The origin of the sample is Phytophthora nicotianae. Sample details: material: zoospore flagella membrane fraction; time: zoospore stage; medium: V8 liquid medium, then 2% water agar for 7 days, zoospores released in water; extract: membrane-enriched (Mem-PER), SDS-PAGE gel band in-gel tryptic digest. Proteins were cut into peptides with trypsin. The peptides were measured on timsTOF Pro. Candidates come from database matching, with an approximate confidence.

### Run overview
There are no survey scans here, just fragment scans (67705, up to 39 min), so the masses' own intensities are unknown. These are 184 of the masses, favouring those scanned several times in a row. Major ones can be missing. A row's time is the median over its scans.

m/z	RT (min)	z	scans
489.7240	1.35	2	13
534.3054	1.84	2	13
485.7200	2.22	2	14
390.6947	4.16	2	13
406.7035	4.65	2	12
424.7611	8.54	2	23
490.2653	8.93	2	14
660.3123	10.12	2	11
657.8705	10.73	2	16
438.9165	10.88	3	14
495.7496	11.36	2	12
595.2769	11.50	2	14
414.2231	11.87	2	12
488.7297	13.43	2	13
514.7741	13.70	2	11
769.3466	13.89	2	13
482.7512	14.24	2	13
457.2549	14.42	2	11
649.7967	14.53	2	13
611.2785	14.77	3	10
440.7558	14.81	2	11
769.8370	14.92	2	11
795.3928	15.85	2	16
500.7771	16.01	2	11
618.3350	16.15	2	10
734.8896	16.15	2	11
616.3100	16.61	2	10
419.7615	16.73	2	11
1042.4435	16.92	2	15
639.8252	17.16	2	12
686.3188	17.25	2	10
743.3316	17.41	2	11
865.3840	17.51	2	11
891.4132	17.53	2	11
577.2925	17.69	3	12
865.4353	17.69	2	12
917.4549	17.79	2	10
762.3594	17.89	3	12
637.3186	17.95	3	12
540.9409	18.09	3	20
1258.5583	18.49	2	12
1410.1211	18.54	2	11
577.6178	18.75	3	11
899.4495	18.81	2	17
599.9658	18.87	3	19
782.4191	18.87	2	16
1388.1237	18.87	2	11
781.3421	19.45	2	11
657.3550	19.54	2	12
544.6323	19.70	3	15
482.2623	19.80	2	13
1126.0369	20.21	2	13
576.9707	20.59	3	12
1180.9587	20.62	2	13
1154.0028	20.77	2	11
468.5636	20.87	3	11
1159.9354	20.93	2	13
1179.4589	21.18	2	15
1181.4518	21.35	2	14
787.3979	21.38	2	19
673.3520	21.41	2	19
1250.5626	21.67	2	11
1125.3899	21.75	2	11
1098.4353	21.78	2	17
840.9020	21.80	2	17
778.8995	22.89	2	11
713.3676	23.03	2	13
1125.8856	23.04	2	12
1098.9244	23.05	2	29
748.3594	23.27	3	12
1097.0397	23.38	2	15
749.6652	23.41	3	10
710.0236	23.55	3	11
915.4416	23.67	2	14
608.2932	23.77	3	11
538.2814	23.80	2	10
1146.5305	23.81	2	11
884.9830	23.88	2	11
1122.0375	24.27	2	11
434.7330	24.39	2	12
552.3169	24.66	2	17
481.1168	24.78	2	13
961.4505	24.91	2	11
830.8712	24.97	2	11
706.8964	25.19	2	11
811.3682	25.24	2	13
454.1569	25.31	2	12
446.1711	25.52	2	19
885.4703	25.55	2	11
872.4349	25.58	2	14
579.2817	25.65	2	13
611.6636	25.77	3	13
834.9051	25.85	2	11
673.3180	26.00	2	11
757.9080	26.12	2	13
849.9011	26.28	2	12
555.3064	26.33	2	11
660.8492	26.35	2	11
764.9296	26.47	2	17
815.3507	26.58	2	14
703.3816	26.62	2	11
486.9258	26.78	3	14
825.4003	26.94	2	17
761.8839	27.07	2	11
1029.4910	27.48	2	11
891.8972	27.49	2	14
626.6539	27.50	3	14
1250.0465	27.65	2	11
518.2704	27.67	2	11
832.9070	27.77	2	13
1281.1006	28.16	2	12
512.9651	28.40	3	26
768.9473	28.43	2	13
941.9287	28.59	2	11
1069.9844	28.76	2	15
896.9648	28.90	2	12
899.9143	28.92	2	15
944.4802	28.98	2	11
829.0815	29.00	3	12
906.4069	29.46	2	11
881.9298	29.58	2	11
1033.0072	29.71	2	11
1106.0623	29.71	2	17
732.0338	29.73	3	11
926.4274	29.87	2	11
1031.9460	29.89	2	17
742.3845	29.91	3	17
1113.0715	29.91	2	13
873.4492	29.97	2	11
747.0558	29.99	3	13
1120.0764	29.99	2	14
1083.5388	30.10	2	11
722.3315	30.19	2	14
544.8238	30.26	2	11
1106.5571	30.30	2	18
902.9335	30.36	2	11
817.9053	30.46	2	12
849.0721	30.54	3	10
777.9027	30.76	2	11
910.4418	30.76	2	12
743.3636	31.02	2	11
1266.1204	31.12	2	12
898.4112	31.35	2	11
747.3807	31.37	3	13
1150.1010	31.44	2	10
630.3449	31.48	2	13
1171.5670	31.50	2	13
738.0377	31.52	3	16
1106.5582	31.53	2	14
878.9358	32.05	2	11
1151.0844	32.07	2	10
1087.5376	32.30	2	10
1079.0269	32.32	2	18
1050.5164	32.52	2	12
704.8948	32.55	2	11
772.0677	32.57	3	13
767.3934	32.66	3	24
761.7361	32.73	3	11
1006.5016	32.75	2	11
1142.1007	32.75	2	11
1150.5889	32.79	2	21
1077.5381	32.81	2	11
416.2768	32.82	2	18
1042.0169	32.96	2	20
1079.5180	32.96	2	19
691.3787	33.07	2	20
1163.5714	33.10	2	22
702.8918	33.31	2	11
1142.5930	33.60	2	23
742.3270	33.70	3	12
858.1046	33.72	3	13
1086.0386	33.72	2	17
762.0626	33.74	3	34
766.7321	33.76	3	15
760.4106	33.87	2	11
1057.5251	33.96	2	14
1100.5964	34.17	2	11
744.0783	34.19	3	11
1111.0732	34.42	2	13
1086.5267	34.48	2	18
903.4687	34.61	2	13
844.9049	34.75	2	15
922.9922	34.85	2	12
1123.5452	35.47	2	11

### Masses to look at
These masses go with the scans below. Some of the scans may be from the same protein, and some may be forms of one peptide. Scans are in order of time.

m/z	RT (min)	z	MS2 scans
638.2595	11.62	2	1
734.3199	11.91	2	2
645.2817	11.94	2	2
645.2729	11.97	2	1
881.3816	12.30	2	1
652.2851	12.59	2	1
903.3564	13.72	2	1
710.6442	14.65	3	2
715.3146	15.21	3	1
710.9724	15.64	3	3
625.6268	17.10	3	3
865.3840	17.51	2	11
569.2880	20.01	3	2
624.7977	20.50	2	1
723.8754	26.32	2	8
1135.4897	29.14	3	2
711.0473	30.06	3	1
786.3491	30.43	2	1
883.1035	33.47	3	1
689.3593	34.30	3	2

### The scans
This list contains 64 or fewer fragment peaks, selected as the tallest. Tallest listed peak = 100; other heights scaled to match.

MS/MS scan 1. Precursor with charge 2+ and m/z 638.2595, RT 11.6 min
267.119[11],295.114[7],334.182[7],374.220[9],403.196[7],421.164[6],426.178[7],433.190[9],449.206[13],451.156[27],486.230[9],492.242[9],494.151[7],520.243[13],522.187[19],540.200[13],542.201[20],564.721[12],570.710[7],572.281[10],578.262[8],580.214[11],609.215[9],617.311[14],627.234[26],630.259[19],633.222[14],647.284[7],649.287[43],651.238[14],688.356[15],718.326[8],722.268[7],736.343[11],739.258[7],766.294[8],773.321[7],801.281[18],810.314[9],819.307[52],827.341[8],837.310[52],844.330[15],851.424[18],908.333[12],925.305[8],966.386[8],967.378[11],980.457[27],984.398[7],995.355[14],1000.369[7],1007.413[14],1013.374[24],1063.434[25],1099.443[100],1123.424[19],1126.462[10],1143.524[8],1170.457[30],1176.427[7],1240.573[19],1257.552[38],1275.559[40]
Shortlist:
1. VYADAESTM[Oxidation]DAS 0.99
Annotated peaks:
- 540.200: y5
- 627.234: y6
- 1013.374: y10
- 1176.427: y11
- 334.182: b3
- 449.206: b4
- 520.243: b5
- 649.287: b6
- 984.398: b9
- 1099.443: b10
- 1170.457: b11
- 522.187: y5-H2O
- 609.215: y6-H2O
- 995.355: y10-H2O
- 966.386: b9-H2O

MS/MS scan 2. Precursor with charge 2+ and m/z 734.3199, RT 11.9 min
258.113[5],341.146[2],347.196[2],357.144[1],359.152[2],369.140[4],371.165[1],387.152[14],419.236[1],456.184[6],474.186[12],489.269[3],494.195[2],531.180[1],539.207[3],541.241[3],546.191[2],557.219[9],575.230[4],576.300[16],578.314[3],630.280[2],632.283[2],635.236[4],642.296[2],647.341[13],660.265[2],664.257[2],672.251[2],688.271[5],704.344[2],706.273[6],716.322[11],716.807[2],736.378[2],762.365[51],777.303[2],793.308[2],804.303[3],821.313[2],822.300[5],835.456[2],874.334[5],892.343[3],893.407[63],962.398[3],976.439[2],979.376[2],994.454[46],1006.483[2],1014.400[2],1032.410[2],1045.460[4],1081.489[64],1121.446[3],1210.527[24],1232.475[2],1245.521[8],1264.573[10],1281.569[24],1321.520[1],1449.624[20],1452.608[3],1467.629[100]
Shortlist:
1. ADAESTMDASAAEAK 0.99
Annotated peaks:
- 347.196: y3
- 489.269: y5
- 576.300: y6
- 647.341: y7
- 762.365: y8
- 893.407: y9
- 994.454: y10
- 1081.489: y11
- 541.241: y11^2
- 1210.527: y12
- 1281.569: y13
- 258.113: b3
- 387.152: b4
- 474.186: b5
- 575.230: b6
- 706.273: b7
- 821.313: b8
- 892.343: b9
- 979.376: b10
- 1121.446: b12
- 1321.520: b14
- 976.439: y10-H2O
- 632.283: y13-H2O^2
- 369.140: b4-H2O
- 557.219: b6-H2O
- 688.271: b7-H2O
- 874.334: b9-H2O
- 1032.410: b11-H2O
- 1232.475: b13-H2O
- 793.308: a8
- 1467.629: prec

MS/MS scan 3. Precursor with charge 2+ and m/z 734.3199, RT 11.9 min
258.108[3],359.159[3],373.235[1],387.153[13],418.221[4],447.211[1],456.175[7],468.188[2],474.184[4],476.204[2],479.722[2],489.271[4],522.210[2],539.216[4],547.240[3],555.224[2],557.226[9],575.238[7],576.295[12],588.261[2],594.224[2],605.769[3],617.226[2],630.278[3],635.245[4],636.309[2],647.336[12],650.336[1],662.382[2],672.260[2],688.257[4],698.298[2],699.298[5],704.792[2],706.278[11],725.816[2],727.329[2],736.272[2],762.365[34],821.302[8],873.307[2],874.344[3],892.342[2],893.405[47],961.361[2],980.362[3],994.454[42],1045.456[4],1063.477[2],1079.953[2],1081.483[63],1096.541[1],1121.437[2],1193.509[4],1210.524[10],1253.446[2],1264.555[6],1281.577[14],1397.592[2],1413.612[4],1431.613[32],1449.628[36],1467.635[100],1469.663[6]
The same precursor as scan 2 and at about the same time. The peaks in common include that scan's y6, y7, y8, y9, y10, y11, y12 and y13.
Shortlist:
1. ADAESTMDASAAEAK 0.99
Annotated peaks:
- 489.271: y5
- 576.295: y6
- 647.336: y7
- 762.365: y8
- 893.405: y9
- 447.211: y9^2
- 994.454: y10
- 1081.483: y11
- 1210.524: y12
- 605.769: y12^2
- 1281.577: y13
- 258.108: b3
- 387.153: b4
- 474.184: b5
- 575.238: b6
- 706.278: b7
- 821.302: b8
- 892.342: b9
- 1121.437: b12
- 1063.477: y11-H2O
- 1193.509: y12-NH3
- 1264.555: y13-NH3
- 456.175: b5-H2O
- 557.226: b6-H2O
- 688.257: b7-H2O
- 961.361: b10-H2O
- 359.159: a4
- 547.240: a6
- 725.816: prec-NH3^2
- 1467.635: prec

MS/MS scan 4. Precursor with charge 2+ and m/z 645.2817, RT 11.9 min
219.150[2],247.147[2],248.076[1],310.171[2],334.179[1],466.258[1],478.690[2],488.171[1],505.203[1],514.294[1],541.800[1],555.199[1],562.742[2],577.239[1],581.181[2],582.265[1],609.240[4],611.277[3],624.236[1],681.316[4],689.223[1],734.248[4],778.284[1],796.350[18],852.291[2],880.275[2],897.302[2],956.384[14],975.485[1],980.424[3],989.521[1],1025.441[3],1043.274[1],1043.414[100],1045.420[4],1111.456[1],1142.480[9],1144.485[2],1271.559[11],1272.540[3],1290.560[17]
Shortlist:
1. FVSC[Carbamidomethyl]DADNAYK 0.99
Annotated peaks:
- 310.171: y2
- 681.316: y6
- 796.350: y7
- 956.384: y8
- 478.690: y8^2
- 1043.414: y9
- 1142.480: y10
- 247.147: b2
- 334.179: b3
- 609.240: b5
- 562.742: y10-H2O^2
- 219.150: a2

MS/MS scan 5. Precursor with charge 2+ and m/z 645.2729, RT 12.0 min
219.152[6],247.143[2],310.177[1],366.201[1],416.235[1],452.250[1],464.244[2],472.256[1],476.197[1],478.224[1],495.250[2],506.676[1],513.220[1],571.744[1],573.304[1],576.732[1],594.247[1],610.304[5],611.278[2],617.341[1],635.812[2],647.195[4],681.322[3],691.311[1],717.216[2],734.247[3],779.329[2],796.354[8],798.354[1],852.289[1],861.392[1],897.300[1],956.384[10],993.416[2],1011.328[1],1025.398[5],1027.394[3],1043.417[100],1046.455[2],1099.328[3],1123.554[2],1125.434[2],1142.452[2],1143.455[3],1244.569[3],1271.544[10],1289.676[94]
Same precursor as scan 4 and at about the same time. Recurring here: scan 4's b2, y2, y6, y7, y8 and y9.
Shortlist:
1. FVSC[Carbamidomethyl]DADNAYK 0.90
Annotated peaks:
- 310.177: y2
- 495.250: y4
- 681.322: y6
- 796.354: y7
- 956.384: y8
- 1043.417: y9
- 571.744: y10^2
- 247.143: b2
- 1143.455: b10
- 478.224: y4-NH3
- 779.329: y7-NH3
- 1025.398: y9-H2O
- 476.197: b4-H2O
- 1125.434: b10-H2O
- 219.152: a2

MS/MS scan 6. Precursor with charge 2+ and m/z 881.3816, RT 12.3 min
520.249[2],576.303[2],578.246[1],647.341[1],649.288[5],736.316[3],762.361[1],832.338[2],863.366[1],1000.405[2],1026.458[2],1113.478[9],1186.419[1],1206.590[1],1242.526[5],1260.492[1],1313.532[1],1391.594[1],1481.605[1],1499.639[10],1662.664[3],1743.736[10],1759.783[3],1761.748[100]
Compared with scan 2, the neutral mass is about 294.12 Da heavier. Shared peaks include that scan's y6, y7 and y8. Shifted by that mass: scan 2's b7 to 1000.405 (b9 here).
Shortlist:
1. VYADAESTM[Dioxidation]DASAAEAK 0.90
Annotated peaks:
- 576.303: y6
- 647.341: y7
- 762.361: y8
- 1026.458: y10
- 1113.478: y11
- 1242.526: y12
- 1313.532: y13
- 1499.639: y15
- 1662.664: y16
- 520.249: b5
- 649.288: b6
- 736.316: b7
- 1000.405: b9
- 1481.605: y15-H2O

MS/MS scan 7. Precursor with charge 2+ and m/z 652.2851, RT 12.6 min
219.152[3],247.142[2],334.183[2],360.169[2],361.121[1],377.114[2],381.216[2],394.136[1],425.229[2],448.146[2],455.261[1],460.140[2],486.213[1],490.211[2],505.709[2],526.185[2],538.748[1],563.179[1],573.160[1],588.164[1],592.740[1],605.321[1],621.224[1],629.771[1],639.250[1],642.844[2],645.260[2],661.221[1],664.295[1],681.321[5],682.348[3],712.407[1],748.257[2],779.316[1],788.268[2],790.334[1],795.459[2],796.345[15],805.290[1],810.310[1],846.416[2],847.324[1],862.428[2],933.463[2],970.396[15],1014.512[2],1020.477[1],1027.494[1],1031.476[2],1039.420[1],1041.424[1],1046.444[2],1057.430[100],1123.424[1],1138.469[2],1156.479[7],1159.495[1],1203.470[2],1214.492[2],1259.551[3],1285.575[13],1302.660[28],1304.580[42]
Compared with scan 4, the neutral mass is about 14.01 Da heavier. The peaks in common include that scan's b2, y6 and y7. Shifted by that mass: that scan's y8 to 970.396, y9 to 1057.430, y10 to 1156.479.
Shortlist:
1. FVSC[Propionamide]DADNAYK 0.90
Annotated peaks:
- 381.216: y3
- 681.321: y6
- 796.345: y7
- 970.396: y8
- 1057.430: y9
- 1156.479: y10
- 247.142: b2
- 664.295: y6-NH3
- 779.316: y7-NH3
- 1039.420: y9-H2O
- 1138.469: y10-H2O
- 490.211: b4-H2O
- 219.152: a2
- 361.121: C[Propionamide]DA internal
- 377.114: SC[Propionamide]D internal

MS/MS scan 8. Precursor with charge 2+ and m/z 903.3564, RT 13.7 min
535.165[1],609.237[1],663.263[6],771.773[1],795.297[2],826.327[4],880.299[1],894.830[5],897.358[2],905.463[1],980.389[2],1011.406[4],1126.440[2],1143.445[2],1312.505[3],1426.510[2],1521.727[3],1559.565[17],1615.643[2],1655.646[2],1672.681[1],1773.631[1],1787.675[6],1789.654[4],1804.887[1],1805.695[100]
Relative to scan 4, the neutral mass is about 516.15 Da heavier. Recurring here: that scan's b5. Moved by the same mass: scan 4's y2 to 826.327 (y7 here), y7 to 1312.505 (y12 here), y9 to 1559.565 (y14 here).
Shortlist:
1. FVSC[Carbamidomethyl]DADNAYKDDNGD 0.99
Annotated peaks:
- 535.165: y5
- 663.263: y6
- 826.327: y7
- 897.358: y8
- 1011.406: y9
- 1126.440: y10
- 1312.505: y12
- 1559.565: y14
- 609.237: b5
- 795.297: b7
- 980.389: b9
- 1143.445: b10
- 1615.643: b14
- 1672.681: b15
- 771.773: y14-NH3^2
- 1655.646: b15-NH3
- 894.830: prec-NH3^2
- 1805.695: prec

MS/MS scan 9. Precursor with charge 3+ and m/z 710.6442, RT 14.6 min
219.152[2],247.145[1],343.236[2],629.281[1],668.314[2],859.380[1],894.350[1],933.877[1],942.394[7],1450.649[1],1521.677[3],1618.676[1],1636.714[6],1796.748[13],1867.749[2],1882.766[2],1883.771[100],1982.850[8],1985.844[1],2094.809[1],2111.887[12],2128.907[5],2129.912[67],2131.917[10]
Against scan 8, this peptide measures about 324.21 Da heavier. Moved by the same mass: scan 8's y5 to 859.380 (y8 here), y10 to 1450.649 (y13 here), y12 to 1636.714 (y15 here), y14 to 1883.771 (y17 here).
Shortlist:
1. FVSC[Carbamidomethyl]DADNAYKDDNGDPVK 0.99
Annotated peaks:
- 343.236: y3
- 859.380: y8
- 668.314: y12^2
- 1450.649: y13
- 1521.677: y14
- 1636.714: y15
- 1796.748: y16
- 1883.771: y17
- 942.394: y17^2
- 1982.850: y18
- 247.145: b2
- 894.350: b16^2
- 933.877: b17-H2O^2
- 219.152: a2
- 2129.912: prec

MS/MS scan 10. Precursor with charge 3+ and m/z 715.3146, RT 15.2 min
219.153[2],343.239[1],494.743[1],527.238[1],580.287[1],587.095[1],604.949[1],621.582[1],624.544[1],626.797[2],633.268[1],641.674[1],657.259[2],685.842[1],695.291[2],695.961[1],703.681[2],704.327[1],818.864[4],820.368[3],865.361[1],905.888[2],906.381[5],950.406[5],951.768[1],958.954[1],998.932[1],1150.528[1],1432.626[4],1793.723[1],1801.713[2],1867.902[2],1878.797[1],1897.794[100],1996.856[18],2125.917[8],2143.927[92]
Shortlist:
1. FVSC[Propionamide]DADNAYKDDNGDPVK 0.40
2. something else 0.60
Annotated peaks:
- 343.239: y3
- 1150.528: y10
- 818.864: y15^2
- 905.888: y16^2
- 1897.794: y17
- 633.268: y17^3
- 1996.856: y18
- 998.932: y18^2
- 1801.713: b16
- 1432.626: y13-H2O
- 1793.723: y16-NH3
- 219.153: a2
- 2143.927: prec

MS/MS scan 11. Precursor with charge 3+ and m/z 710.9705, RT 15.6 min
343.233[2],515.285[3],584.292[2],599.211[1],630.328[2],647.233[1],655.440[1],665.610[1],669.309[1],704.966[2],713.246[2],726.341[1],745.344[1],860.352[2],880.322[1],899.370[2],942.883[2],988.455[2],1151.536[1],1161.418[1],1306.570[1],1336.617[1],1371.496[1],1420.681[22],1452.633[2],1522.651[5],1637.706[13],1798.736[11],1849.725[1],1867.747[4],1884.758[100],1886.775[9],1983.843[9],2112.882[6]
Relative to scan 9, this peptide measures about 0.98 Da heavier. Recurring here: that scan's y3. Moved by the same mass, divided by the ion's charge: scan 9's y8 to 860.352, y14 to 1522.651, y15 to 1637.706, y17 to 1884.758, y17^2 to 942.883.
Shortlist:
1. FVSC[Carbamidomethyl]DADNAYKDDN[Deamidated]GDPVK 0.95
Annotated peaks:
- 343.233: y3
- 515.285: y5
- 745.344: y7
- 860.352: y8
- 988.455: y9
- 1151.536: y10
- 1336.617: y12
- 1522.651: y14
- 1637.706: y15
- 899.370: y16^2
- 1884.758: y17
- 942.883: y17^2
- 1983.843: y18
- 1867.747: y17-NH3
- 704.966: prec-H2O^3

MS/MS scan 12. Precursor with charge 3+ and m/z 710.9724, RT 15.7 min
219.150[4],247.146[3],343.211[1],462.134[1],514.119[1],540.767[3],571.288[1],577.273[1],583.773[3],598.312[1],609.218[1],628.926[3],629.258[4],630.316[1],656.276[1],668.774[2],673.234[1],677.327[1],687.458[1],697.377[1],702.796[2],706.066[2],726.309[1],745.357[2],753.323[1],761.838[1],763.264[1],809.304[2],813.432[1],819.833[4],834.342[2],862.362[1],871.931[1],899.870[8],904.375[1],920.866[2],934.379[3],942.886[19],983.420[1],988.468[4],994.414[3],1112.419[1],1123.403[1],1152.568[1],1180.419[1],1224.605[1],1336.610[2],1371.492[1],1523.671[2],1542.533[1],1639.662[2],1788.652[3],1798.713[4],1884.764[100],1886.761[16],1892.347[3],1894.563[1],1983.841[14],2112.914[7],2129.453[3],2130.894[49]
The same precursor as scan 11 and at about the same time. Recurring here: that scan's y9, y12, y17, y17^2 and y18.
Shortlist:
1. FVSC[Carbamidomethyl]DADNAYKDDN[Deamidated]GDPVK 0.80
2. something else 0.20
Annotated peaks:
- 630.316: y6
- 988.468: y9
- 1336.610: y12
- 726.309: y13^2
- 761.838: y14^2
- 1884.764: y17
- 942.886: y17^2
- 628.926: y17^3
- 1983.841: y18
- 247.146: b2
- 1788.652: b16
- 753.323: y14-NH3^2
- 934.379: y17-NH3^2
- 983.420: y18-H2O^2
- 219.150: a2
- 2130.894: prec
- 462.134: C[Carbamidomethyl]DAD internal
- 629.258: y17^3 13C

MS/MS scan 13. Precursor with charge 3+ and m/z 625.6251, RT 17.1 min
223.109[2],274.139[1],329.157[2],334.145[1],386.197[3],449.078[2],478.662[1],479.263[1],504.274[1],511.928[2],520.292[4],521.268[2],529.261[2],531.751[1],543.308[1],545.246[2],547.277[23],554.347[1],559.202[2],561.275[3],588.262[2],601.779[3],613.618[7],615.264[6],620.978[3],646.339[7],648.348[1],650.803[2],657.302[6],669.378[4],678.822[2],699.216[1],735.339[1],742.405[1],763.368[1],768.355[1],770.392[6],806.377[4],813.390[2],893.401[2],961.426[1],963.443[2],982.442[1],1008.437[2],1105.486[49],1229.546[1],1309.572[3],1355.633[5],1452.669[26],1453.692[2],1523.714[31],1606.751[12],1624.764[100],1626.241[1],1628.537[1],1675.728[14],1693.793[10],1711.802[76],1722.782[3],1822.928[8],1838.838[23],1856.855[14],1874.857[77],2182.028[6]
Shortlist:
1. YSTAPHIPDSC[Carbamidomethyl]VPDSTK 0.99
Annotated peaks:
- 547.277: y5
- 274.139: y5^2
- 646.339: y6
- 806.377: y7
- 893.401: y8
- 1008.437: y9
- 1105.486: y10
- 1355.633: y12
- 1452.669: y13
- 1523.714: y14
- 1624.764: y15
- 1711.802: y16
- 657.302: b6
- 329.157: b6^2
- 770.392: b7
- 1229.546: b11
- 615.264: b11^2
- 529.261: y5-H2O
- 1606.751: y15-H2O
- 1693.793: y16-H2O
- 334.145: b3-H2O
- 223.109: a2
- 1874.857: prec

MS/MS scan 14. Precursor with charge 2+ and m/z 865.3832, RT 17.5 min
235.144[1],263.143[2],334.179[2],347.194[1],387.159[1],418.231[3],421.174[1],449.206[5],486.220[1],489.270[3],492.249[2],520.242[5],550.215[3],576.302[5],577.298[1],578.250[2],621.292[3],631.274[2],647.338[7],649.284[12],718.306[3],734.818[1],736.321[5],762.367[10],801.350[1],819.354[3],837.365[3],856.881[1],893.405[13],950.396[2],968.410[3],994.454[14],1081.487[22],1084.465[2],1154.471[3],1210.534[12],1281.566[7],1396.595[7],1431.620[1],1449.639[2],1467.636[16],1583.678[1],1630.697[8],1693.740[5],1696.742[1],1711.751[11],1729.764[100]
Relative to scan 6, this peptide measures about 32.00 Da lighter. The peaks in common include that scan's b5, b6, b7, y6, y7 and y8. Shifted by that mass: that scan's b9 to 968.410, y10 to 994.454, y11 to 1081.487, y12 to 1210.534, y15 to 1467.636.
Shortlist:
1. VYADAESTMDASAAEAK 0.99
Annotated peaks:
- 347.194: y3
- 418.231: y4
- 489.270: y5
- 576.302: y6
- 647.338: y7
- 762.367: y8
- 893.405: y9
- 994.454: y10
- 1081.487: y11
- 1210.534: y12
- 1281.566: y13
- 1396.595: y14
- 1467.636: y15
- 1630.697: y16
- 263.143: b2
- 334.179: b3
- 449.206: b4
- 520.242: b5
- 649.284: b6
- 736.321: b7
- 837.365: b8
- 968.410: b9
- 1154.471: b11
- 631.274: b6-H2O
- 718.306: b7-H2O
- 819.354: b8-H2O
- 950.396: b9-H2O
- 235.144: a2
- 492.249: a5
- 621.292: a6
- 856.881: prec-NH3^2
- 1729.764: prec
- 421.174: YADA internal

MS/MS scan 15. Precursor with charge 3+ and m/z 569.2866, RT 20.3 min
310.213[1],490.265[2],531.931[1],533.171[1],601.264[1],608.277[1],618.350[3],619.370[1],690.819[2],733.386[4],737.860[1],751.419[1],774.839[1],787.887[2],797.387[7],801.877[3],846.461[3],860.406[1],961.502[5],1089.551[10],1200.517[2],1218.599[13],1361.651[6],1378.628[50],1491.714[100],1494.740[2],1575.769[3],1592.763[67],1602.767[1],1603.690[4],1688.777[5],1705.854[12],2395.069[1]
Shortlist:
1. ITLC[Carbamidomethyl]EQDLDKN[Deamidated]TVR 0.95
Annotated peaks:
- 490.265: y4
- 618.350: y5
- 733.386: y6
- 846.461: y7
- 961.502: y8
- 1089.551: y9
- 1218.599: y10
- 1378.628: y11
- 1491.714: y12
- 1592.763: y13
- 737.860: y12-NH3^2
- 787.887: y13-H2O^2
- 310.213: b3-H2O
- 1705.854: prec
- 533.171: C[Carbamidomethyl]EQD internal

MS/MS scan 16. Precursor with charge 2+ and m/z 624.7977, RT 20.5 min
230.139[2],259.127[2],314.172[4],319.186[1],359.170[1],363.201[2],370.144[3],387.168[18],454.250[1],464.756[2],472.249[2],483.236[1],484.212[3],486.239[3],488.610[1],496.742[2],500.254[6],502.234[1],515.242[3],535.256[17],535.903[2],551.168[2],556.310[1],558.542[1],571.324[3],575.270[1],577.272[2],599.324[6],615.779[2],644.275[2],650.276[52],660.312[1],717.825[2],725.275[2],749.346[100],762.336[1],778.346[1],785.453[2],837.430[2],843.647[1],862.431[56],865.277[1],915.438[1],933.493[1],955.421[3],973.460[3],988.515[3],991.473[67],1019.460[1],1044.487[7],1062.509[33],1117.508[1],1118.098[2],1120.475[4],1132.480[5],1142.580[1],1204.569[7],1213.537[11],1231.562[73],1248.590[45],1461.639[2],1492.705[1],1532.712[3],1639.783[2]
Shortlist:
1. WAEIVDGDTSR 0.99
Annotated peaks:
- 363.201: y3
- 535.256: y5
- 650.276: y6
- 749.346: y7
- 862.431: y8
- 991.473: y9
- 1062.509: y10
- 387.168: b3
- 500.254: b4
- 599.324: b5
- 259.127: y5-H2O^2
- 973.460: y9-H2O
- 359.170: a3
- 571.324: a5
- 1248.590: prec
- 314.172: AEI internal

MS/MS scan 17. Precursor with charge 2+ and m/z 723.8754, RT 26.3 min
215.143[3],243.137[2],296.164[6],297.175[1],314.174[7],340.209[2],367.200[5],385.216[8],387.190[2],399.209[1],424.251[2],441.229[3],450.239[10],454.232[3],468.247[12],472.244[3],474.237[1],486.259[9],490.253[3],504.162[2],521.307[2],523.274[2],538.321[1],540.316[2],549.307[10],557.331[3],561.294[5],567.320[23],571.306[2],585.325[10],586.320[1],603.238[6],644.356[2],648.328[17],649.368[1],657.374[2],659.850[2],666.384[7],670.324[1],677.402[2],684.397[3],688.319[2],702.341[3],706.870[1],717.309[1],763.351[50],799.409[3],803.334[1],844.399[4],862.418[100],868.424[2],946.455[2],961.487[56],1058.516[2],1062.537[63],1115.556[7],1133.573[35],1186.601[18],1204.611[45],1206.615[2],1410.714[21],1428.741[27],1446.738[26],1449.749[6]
Shortlist:
1. EIAATVVDSADDIK 0.99
Annotated peaks:
- 490.253: y4
- 561.294: y5
- 648.328: y6
- 763.351: y7
- 862.418: y8
- 961.487: y9
- 1062.537: y10
- 1133.573: y11
- 1204.611: y12
- 243.137: b2
- 314.174: b3
- 486.259: b5
- 585.325: b6
- 684.397: b7
- 472.244: y4-H2O
- 844.399: y8-H2O
- 1115.556: y11-H2O
- 1186.601: y12-H2O
- 296.164: b3-H2O
- 367.200: b4-H2O
- 468.247: b5-H2O
- 567.320: b6-H2O
- 666.384: b7-H2O
- 215.143: a2
- 557.331: a6
- 1446.738: prec

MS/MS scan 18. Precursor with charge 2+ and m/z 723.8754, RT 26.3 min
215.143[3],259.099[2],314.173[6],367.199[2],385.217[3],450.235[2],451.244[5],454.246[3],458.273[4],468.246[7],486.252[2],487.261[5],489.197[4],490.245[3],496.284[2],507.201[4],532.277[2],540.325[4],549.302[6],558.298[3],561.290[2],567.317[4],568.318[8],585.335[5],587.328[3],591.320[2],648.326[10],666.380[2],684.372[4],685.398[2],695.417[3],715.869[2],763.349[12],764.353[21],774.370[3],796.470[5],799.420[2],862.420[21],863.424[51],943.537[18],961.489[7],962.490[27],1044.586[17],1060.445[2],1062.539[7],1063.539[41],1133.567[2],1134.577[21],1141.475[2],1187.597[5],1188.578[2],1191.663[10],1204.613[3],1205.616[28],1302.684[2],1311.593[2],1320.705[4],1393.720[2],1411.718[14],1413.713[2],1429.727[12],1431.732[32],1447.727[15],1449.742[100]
The same precursor as scan 17 and at about the same time. Recurring here: that scan's y5, y6, y7, y8, y9, y10, y11 and y12.
Shortlist:
1. EIAATVVDSADDIK 0.99
Annotated peaks:
- 490.245: y4
- 561.290: y5
- 648.326: y6
- 763.349: y7
- 862.420: y8
- 961.489: y9
- 1062.539: y10
- 1133.567: y11
- 1204.613: y12
- 314.173: b3
- 385.217: b4
- 486.252: b5
- 585.335: b6
- 799.420: b8
- 1187.597: y12-NH3
- 367.199: b4-H2O
- 468.246: b5-H2O
- 567.317: b6-H2O
- 666.380: b7-H2O
- 215.143: a2

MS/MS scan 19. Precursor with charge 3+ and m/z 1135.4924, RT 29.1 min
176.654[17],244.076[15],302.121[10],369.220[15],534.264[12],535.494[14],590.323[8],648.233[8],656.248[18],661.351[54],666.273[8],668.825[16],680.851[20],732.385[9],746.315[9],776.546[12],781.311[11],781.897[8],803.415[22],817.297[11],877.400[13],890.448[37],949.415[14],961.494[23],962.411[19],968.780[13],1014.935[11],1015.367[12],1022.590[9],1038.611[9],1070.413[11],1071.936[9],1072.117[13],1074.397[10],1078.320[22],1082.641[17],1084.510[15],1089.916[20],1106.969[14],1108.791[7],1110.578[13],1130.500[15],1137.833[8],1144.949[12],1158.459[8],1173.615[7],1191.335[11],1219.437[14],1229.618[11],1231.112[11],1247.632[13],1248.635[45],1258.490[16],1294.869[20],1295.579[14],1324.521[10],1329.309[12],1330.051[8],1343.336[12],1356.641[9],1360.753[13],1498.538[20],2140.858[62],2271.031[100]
Shortlist:
1. TNEDAN[Deamidated]GNPC[Carbamidomethyl]YVC[Carbamidomethyl]DAC[Carbamidomethyl]TTIGTQASAAATQVDK 0.65
2. TN[Deamidated]EDANGNPC[Carbamidomethyl]YVC[Carbamidomethyl]DAC[Carbamidomethyl]TTIGTQASAAATQVDK 0.10
3. TNEDANGN[Deamidated]PC[Carbamidomethyl]YVC[Carbamidomethyl]DAC[Carbamidomethyl]TTIGTQASAAATQVDK 0.10
Localization is not certain.
Annotated peaks (top candidate):
- 590.323: y5
- 661.351: y6
- 732.385: y7
- 803.415: y8
- 890.448: y9
- 961.494: y10
- 1247.632: y13
- 680.851: y14^2
- 781.897: y16^2
- 1084.510: y21^2
- 817.297: b8
- 1074.397: b10
- 1229.618: y13-H2O
- 1219.437: b11-H2O

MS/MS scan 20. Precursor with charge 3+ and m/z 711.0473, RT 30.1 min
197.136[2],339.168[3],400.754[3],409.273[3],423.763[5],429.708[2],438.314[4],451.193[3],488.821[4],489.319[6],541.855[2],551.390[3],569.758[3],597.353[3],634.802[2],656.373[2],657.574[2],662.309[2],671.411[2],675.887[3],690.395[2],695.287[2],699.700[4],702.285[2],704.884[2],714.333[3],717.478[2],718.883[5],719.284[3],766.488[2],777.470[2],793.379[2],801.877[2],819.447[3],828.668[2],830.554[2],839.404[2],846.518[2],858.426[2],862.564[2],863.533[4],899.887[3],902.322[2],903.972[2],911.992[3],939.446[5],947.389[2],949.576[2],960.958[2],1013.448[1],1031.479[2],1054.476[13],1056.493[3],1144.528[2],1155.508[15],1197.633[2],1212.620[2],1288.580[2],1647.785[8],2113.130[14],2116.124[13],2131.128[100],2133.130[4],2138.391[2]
Shortlist:
1. PVKLPISQLTDDETVNAYK 0.90
Annotated peaks:
- 939.446: y8
- 1054.476: y9
- 1155.508: y10
- 634.802: y11^2
- 903.972: y16^2
- 438.314: b4
- 863.533: b8
- 488.821: b9^2
- 718.883: b13^2
- 569.758: y10-NH3^2
- 717.478: b7-H2O
- 846.518: b8-NH3
- 423.763: b8-NH3^2
- 2131.128: prec

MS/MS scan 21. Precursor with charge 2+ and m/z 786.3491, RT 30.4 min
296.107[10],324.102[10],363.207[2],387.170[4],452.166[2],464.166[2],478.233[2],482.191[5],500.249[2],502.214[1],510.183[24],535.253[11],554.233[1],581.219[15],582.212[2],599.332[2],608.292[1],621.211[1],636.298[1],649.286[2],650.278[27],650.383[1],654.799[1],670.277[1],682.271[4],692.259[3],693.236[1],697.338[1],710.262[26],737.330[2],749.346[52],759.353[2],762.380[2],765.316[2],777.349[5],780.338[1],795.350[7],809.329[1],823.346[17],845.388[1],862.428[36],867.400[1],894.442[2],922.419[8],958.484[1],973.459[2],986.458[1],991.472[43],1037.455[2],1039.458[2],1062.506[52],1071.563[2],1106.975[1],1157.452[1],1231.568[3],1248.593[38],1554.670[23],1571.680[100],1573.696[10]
Compared with scan 16, the neutral mass is about 323.10 Da heavier. The peaks in common include that scan's y5, y6, y7, y8, y9 and y10. Moved by the same mass: scan 16's b3 to 710.262 (b5 here), b4 to 823.346 (b6 here), b5 to 922.419 (b7 here).
Shortlist:
1. C[Carbamidomethyl]YWAEIVDGDTSR 0.99
Annotated peaks:
- 478.233: y4
- 535.253: y5
- 650.278: y6
- 749.346: y7
- 862.428: y8
- 991.472: y9
- 1062.506: y10
- 1248.593: y11
- 324.102: b2
- 510.183: b3
- 581.219: b4
- 710.262: b5
- 823.346: b6
- 922.419: b7
- 1037.455: b8
- 973.459: y9-H2O
- 1231.568: y11-NH3
- 692.259: b5-H2O
- 296.107: a2
- 482.191: a3
- 682.271: a5
- 795.350: a6
- 777.349: prec-H2O^2
- 1571.680: prec
- 387.170: WAE internal
- 500.249: WAEI internal

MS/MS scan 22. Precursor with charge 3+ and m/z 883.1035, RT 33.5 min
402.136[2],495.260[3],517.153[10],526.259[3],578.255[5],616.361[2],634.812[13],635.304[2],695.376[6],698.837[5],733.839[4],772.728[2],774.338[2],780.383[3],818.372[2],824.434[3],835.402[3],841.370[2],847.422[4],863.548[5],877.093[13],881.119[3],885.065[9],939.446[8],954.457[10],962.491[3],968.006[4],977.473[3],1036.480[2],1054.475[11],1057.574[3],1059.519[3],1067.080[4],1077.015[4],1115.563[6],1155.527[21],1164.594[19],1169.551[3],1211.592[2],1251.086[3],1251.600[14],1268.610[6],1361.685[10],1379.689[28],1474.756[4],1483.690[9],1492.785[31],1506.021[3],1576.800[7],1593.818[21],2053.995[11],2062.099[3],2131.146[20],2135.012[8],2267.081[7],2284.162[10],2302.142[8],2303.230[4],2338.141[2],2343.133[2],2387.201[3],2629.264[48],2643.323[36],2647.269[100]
Compared with scan 20, the neutral mass is about 516.17 Da heavier. Recurring here: that scan's y8, y9, y10 and y11^2. Moved by the same mass: scan 20's b8 to 1379.689 (b13 here).
Shortlist:
1. DDNGDPVKLPISQLTDDETVNAYK 0.99
Annotated peaks:
- 495.260: y4
- 695.376: y6
- 824.434: y7
- 939.446: y8
- 1054.475: y9
- 1155.527: y10
- 578.255: y10^2
- 1268.610: y11
- 634.812: y11^2
- 698.837: y12^2
- 1483.690: y13
- 847.422: y15^2
- 968.006: y17^2
- 2131.146: y19
- 2303.230: y21
- 517.153: b5
- 841.370: b8
- 954.457: b9
- 526.259: b10^2
- 1164.594: b11
- 1379.689: b13
- 1492.785: b14
- 1593.818: b15
- 2053.995: b19
- 1077.015: b20^2
- 2267.081: b21
- 2338.141: b22
- 1169.551: b22^2
- 1251.086: b23^2
- 1036.480: y9-H2O
- 1251.600: y11-NH3
- 733.839: y13-NH3^2
- 1057.574: y19-NH3^2
- 1361.685: b13-H2O
- 1474.756: b14-H2O
- 1576.800: b15-NH3
- 2135.012: b20-H2O
- 877.093: prec-H2O^3

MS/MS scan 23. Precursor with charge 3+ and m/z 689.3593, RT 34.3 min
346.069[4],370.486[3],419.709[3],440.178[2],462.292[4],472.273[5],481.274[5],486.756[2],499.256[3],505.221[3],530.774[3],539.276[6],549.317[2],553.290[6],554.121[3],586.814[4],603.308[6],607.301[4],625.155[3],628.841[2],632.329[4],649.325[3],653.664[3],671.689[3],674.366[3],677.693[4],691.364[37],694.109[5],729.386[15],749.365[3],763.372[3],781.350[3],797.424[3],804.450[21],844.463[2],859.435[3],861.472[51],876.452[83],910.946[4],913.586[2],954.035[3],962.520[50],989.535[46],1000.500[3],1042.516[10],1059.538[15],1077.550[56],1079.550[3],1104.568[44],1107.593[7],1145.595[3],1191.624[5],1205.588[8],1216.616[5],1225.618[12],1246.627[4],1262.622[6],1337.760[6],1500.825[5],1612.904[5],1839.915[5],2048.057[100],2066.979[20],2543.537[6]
Shortlist:
1. VKLDGTDFIDTGLNDLTTK 0.99
Annotated peaks:
- 462.292: y4
- 691.364: y6
- 804.450: y7
- 861.472: y8
- 962.520: y9
- 1077.550: y10
- 539.276: y10^2
- 729.386: b7
- 876.452: b8
- 989.535: b9
- 1104.568: b10
- 603.308: b11^2
- 1262.622: b12
- 859.435: b16^2
- 1059.538: y10-H2O
- 586.814: y11-H2O^2
- 910.946: y17-H2O^2
- 486.756: b9-NH3^2

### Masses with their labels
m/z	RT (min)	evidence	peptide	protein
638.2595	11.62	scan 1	VYADAESTM[Oxidation]DAS	Uncharacterized protein (W2MLH1)
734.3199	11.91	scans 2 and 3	ADAESTMDASAAEAK	Uncharacterized protein (W2MLH1)
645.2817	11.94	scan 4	FVSC[Carbamidomethyl]DADNAYK	Uncharacterized protein (W2MLH1)
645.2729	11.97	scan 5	FVSC[Carbamidomethyl]DADNAYK	Uncharacterized protein (W2MLH1)
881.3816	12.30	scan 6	VYADAESTM[Dioxidation]DASAAEAK	Uncharacterized protein (W2MLH1)
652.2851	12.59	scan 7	FVSC[Propionamide]DADNAYK	Uncharacterized protein (W2MLH1)
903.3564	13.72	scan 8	FVSC[Carbamidomethyl]DADNAYKDDNGD	Uncharacterized protein (W2MLH1)
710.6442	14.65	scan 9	FVSC[Carbamidomethyl]DADNAYKDDNGDPVK	Uncharacterized protein (W2MLH1)
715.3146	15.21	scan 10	FVSC[Propionamide]DADNAYKDDNGDPVK (only a guess)	Uncharacterized protein (W2MLH1), if the peptide is right
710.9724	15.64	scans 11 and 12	FVSC[Carbamidomethyl]DADNAYKDDN[Deamidated]GDPVK	Uncharacterized protein (W2MLH1)
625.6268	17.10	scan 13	YSTAPHIPDSC[Carbamidomethyl]VPDSTK	Uncharacterized protein (W2MLH1)
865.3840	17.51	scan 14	VYADAESTMDASAAEAK	Uncharacterized protein (W2MLH1)
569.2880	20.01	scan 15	ITLC[Carbamidomethyl]EQDLDKN[Deamidated]TVR	Uncharacterized protein (W2MLH1)
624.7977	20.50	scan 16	WAEIVDGDTSR	Uncharacterized protein (W2MLH1)
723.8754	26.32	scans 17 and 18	EIAATVVDSADDIK	Uncharacterized protein (W2MLH1)
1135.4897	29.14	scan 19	TNEDAN[Deamidated]GNPC[Carbamidomethyl]YVC[Carbamidomethyl]DAC[Carbamidomethyl]TTIGTQASAAATQVDK (site uncertain)	Uncharacterized protein (W2MLH1)
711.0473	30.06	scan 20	PVKLPISQLTDDETVNAYK	Uncharacterized protein (W2MLH1)
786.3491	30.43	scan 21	C[Carbamidomethyl]YWAEIVDGDTSR	Uncharacterized protein (W2MLH1)
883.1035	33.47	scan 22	DDNGDPVKLPISQLTDDETVNAYK	Uncharacterized protein (W2MLH1)
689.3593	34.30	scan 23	VKLDGTDFIDTGLNDLTTK	Uncharacterized protein (W2MLH1)

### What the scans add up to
- Scans 1, 2, 3, 4, 5, 6, 7, 8, 9, 11, 13, 14, 15, 16, 17, 18, 19, 20, 21, 22 and 23: 15 peptides of Uncharacterized protein (L914_16212, W2MLH1). These scans cover residues 114-162, 172-184, 187-203, 316-348 and 356-404 of its 854 residues. Scans 10 and 12 may belong here too.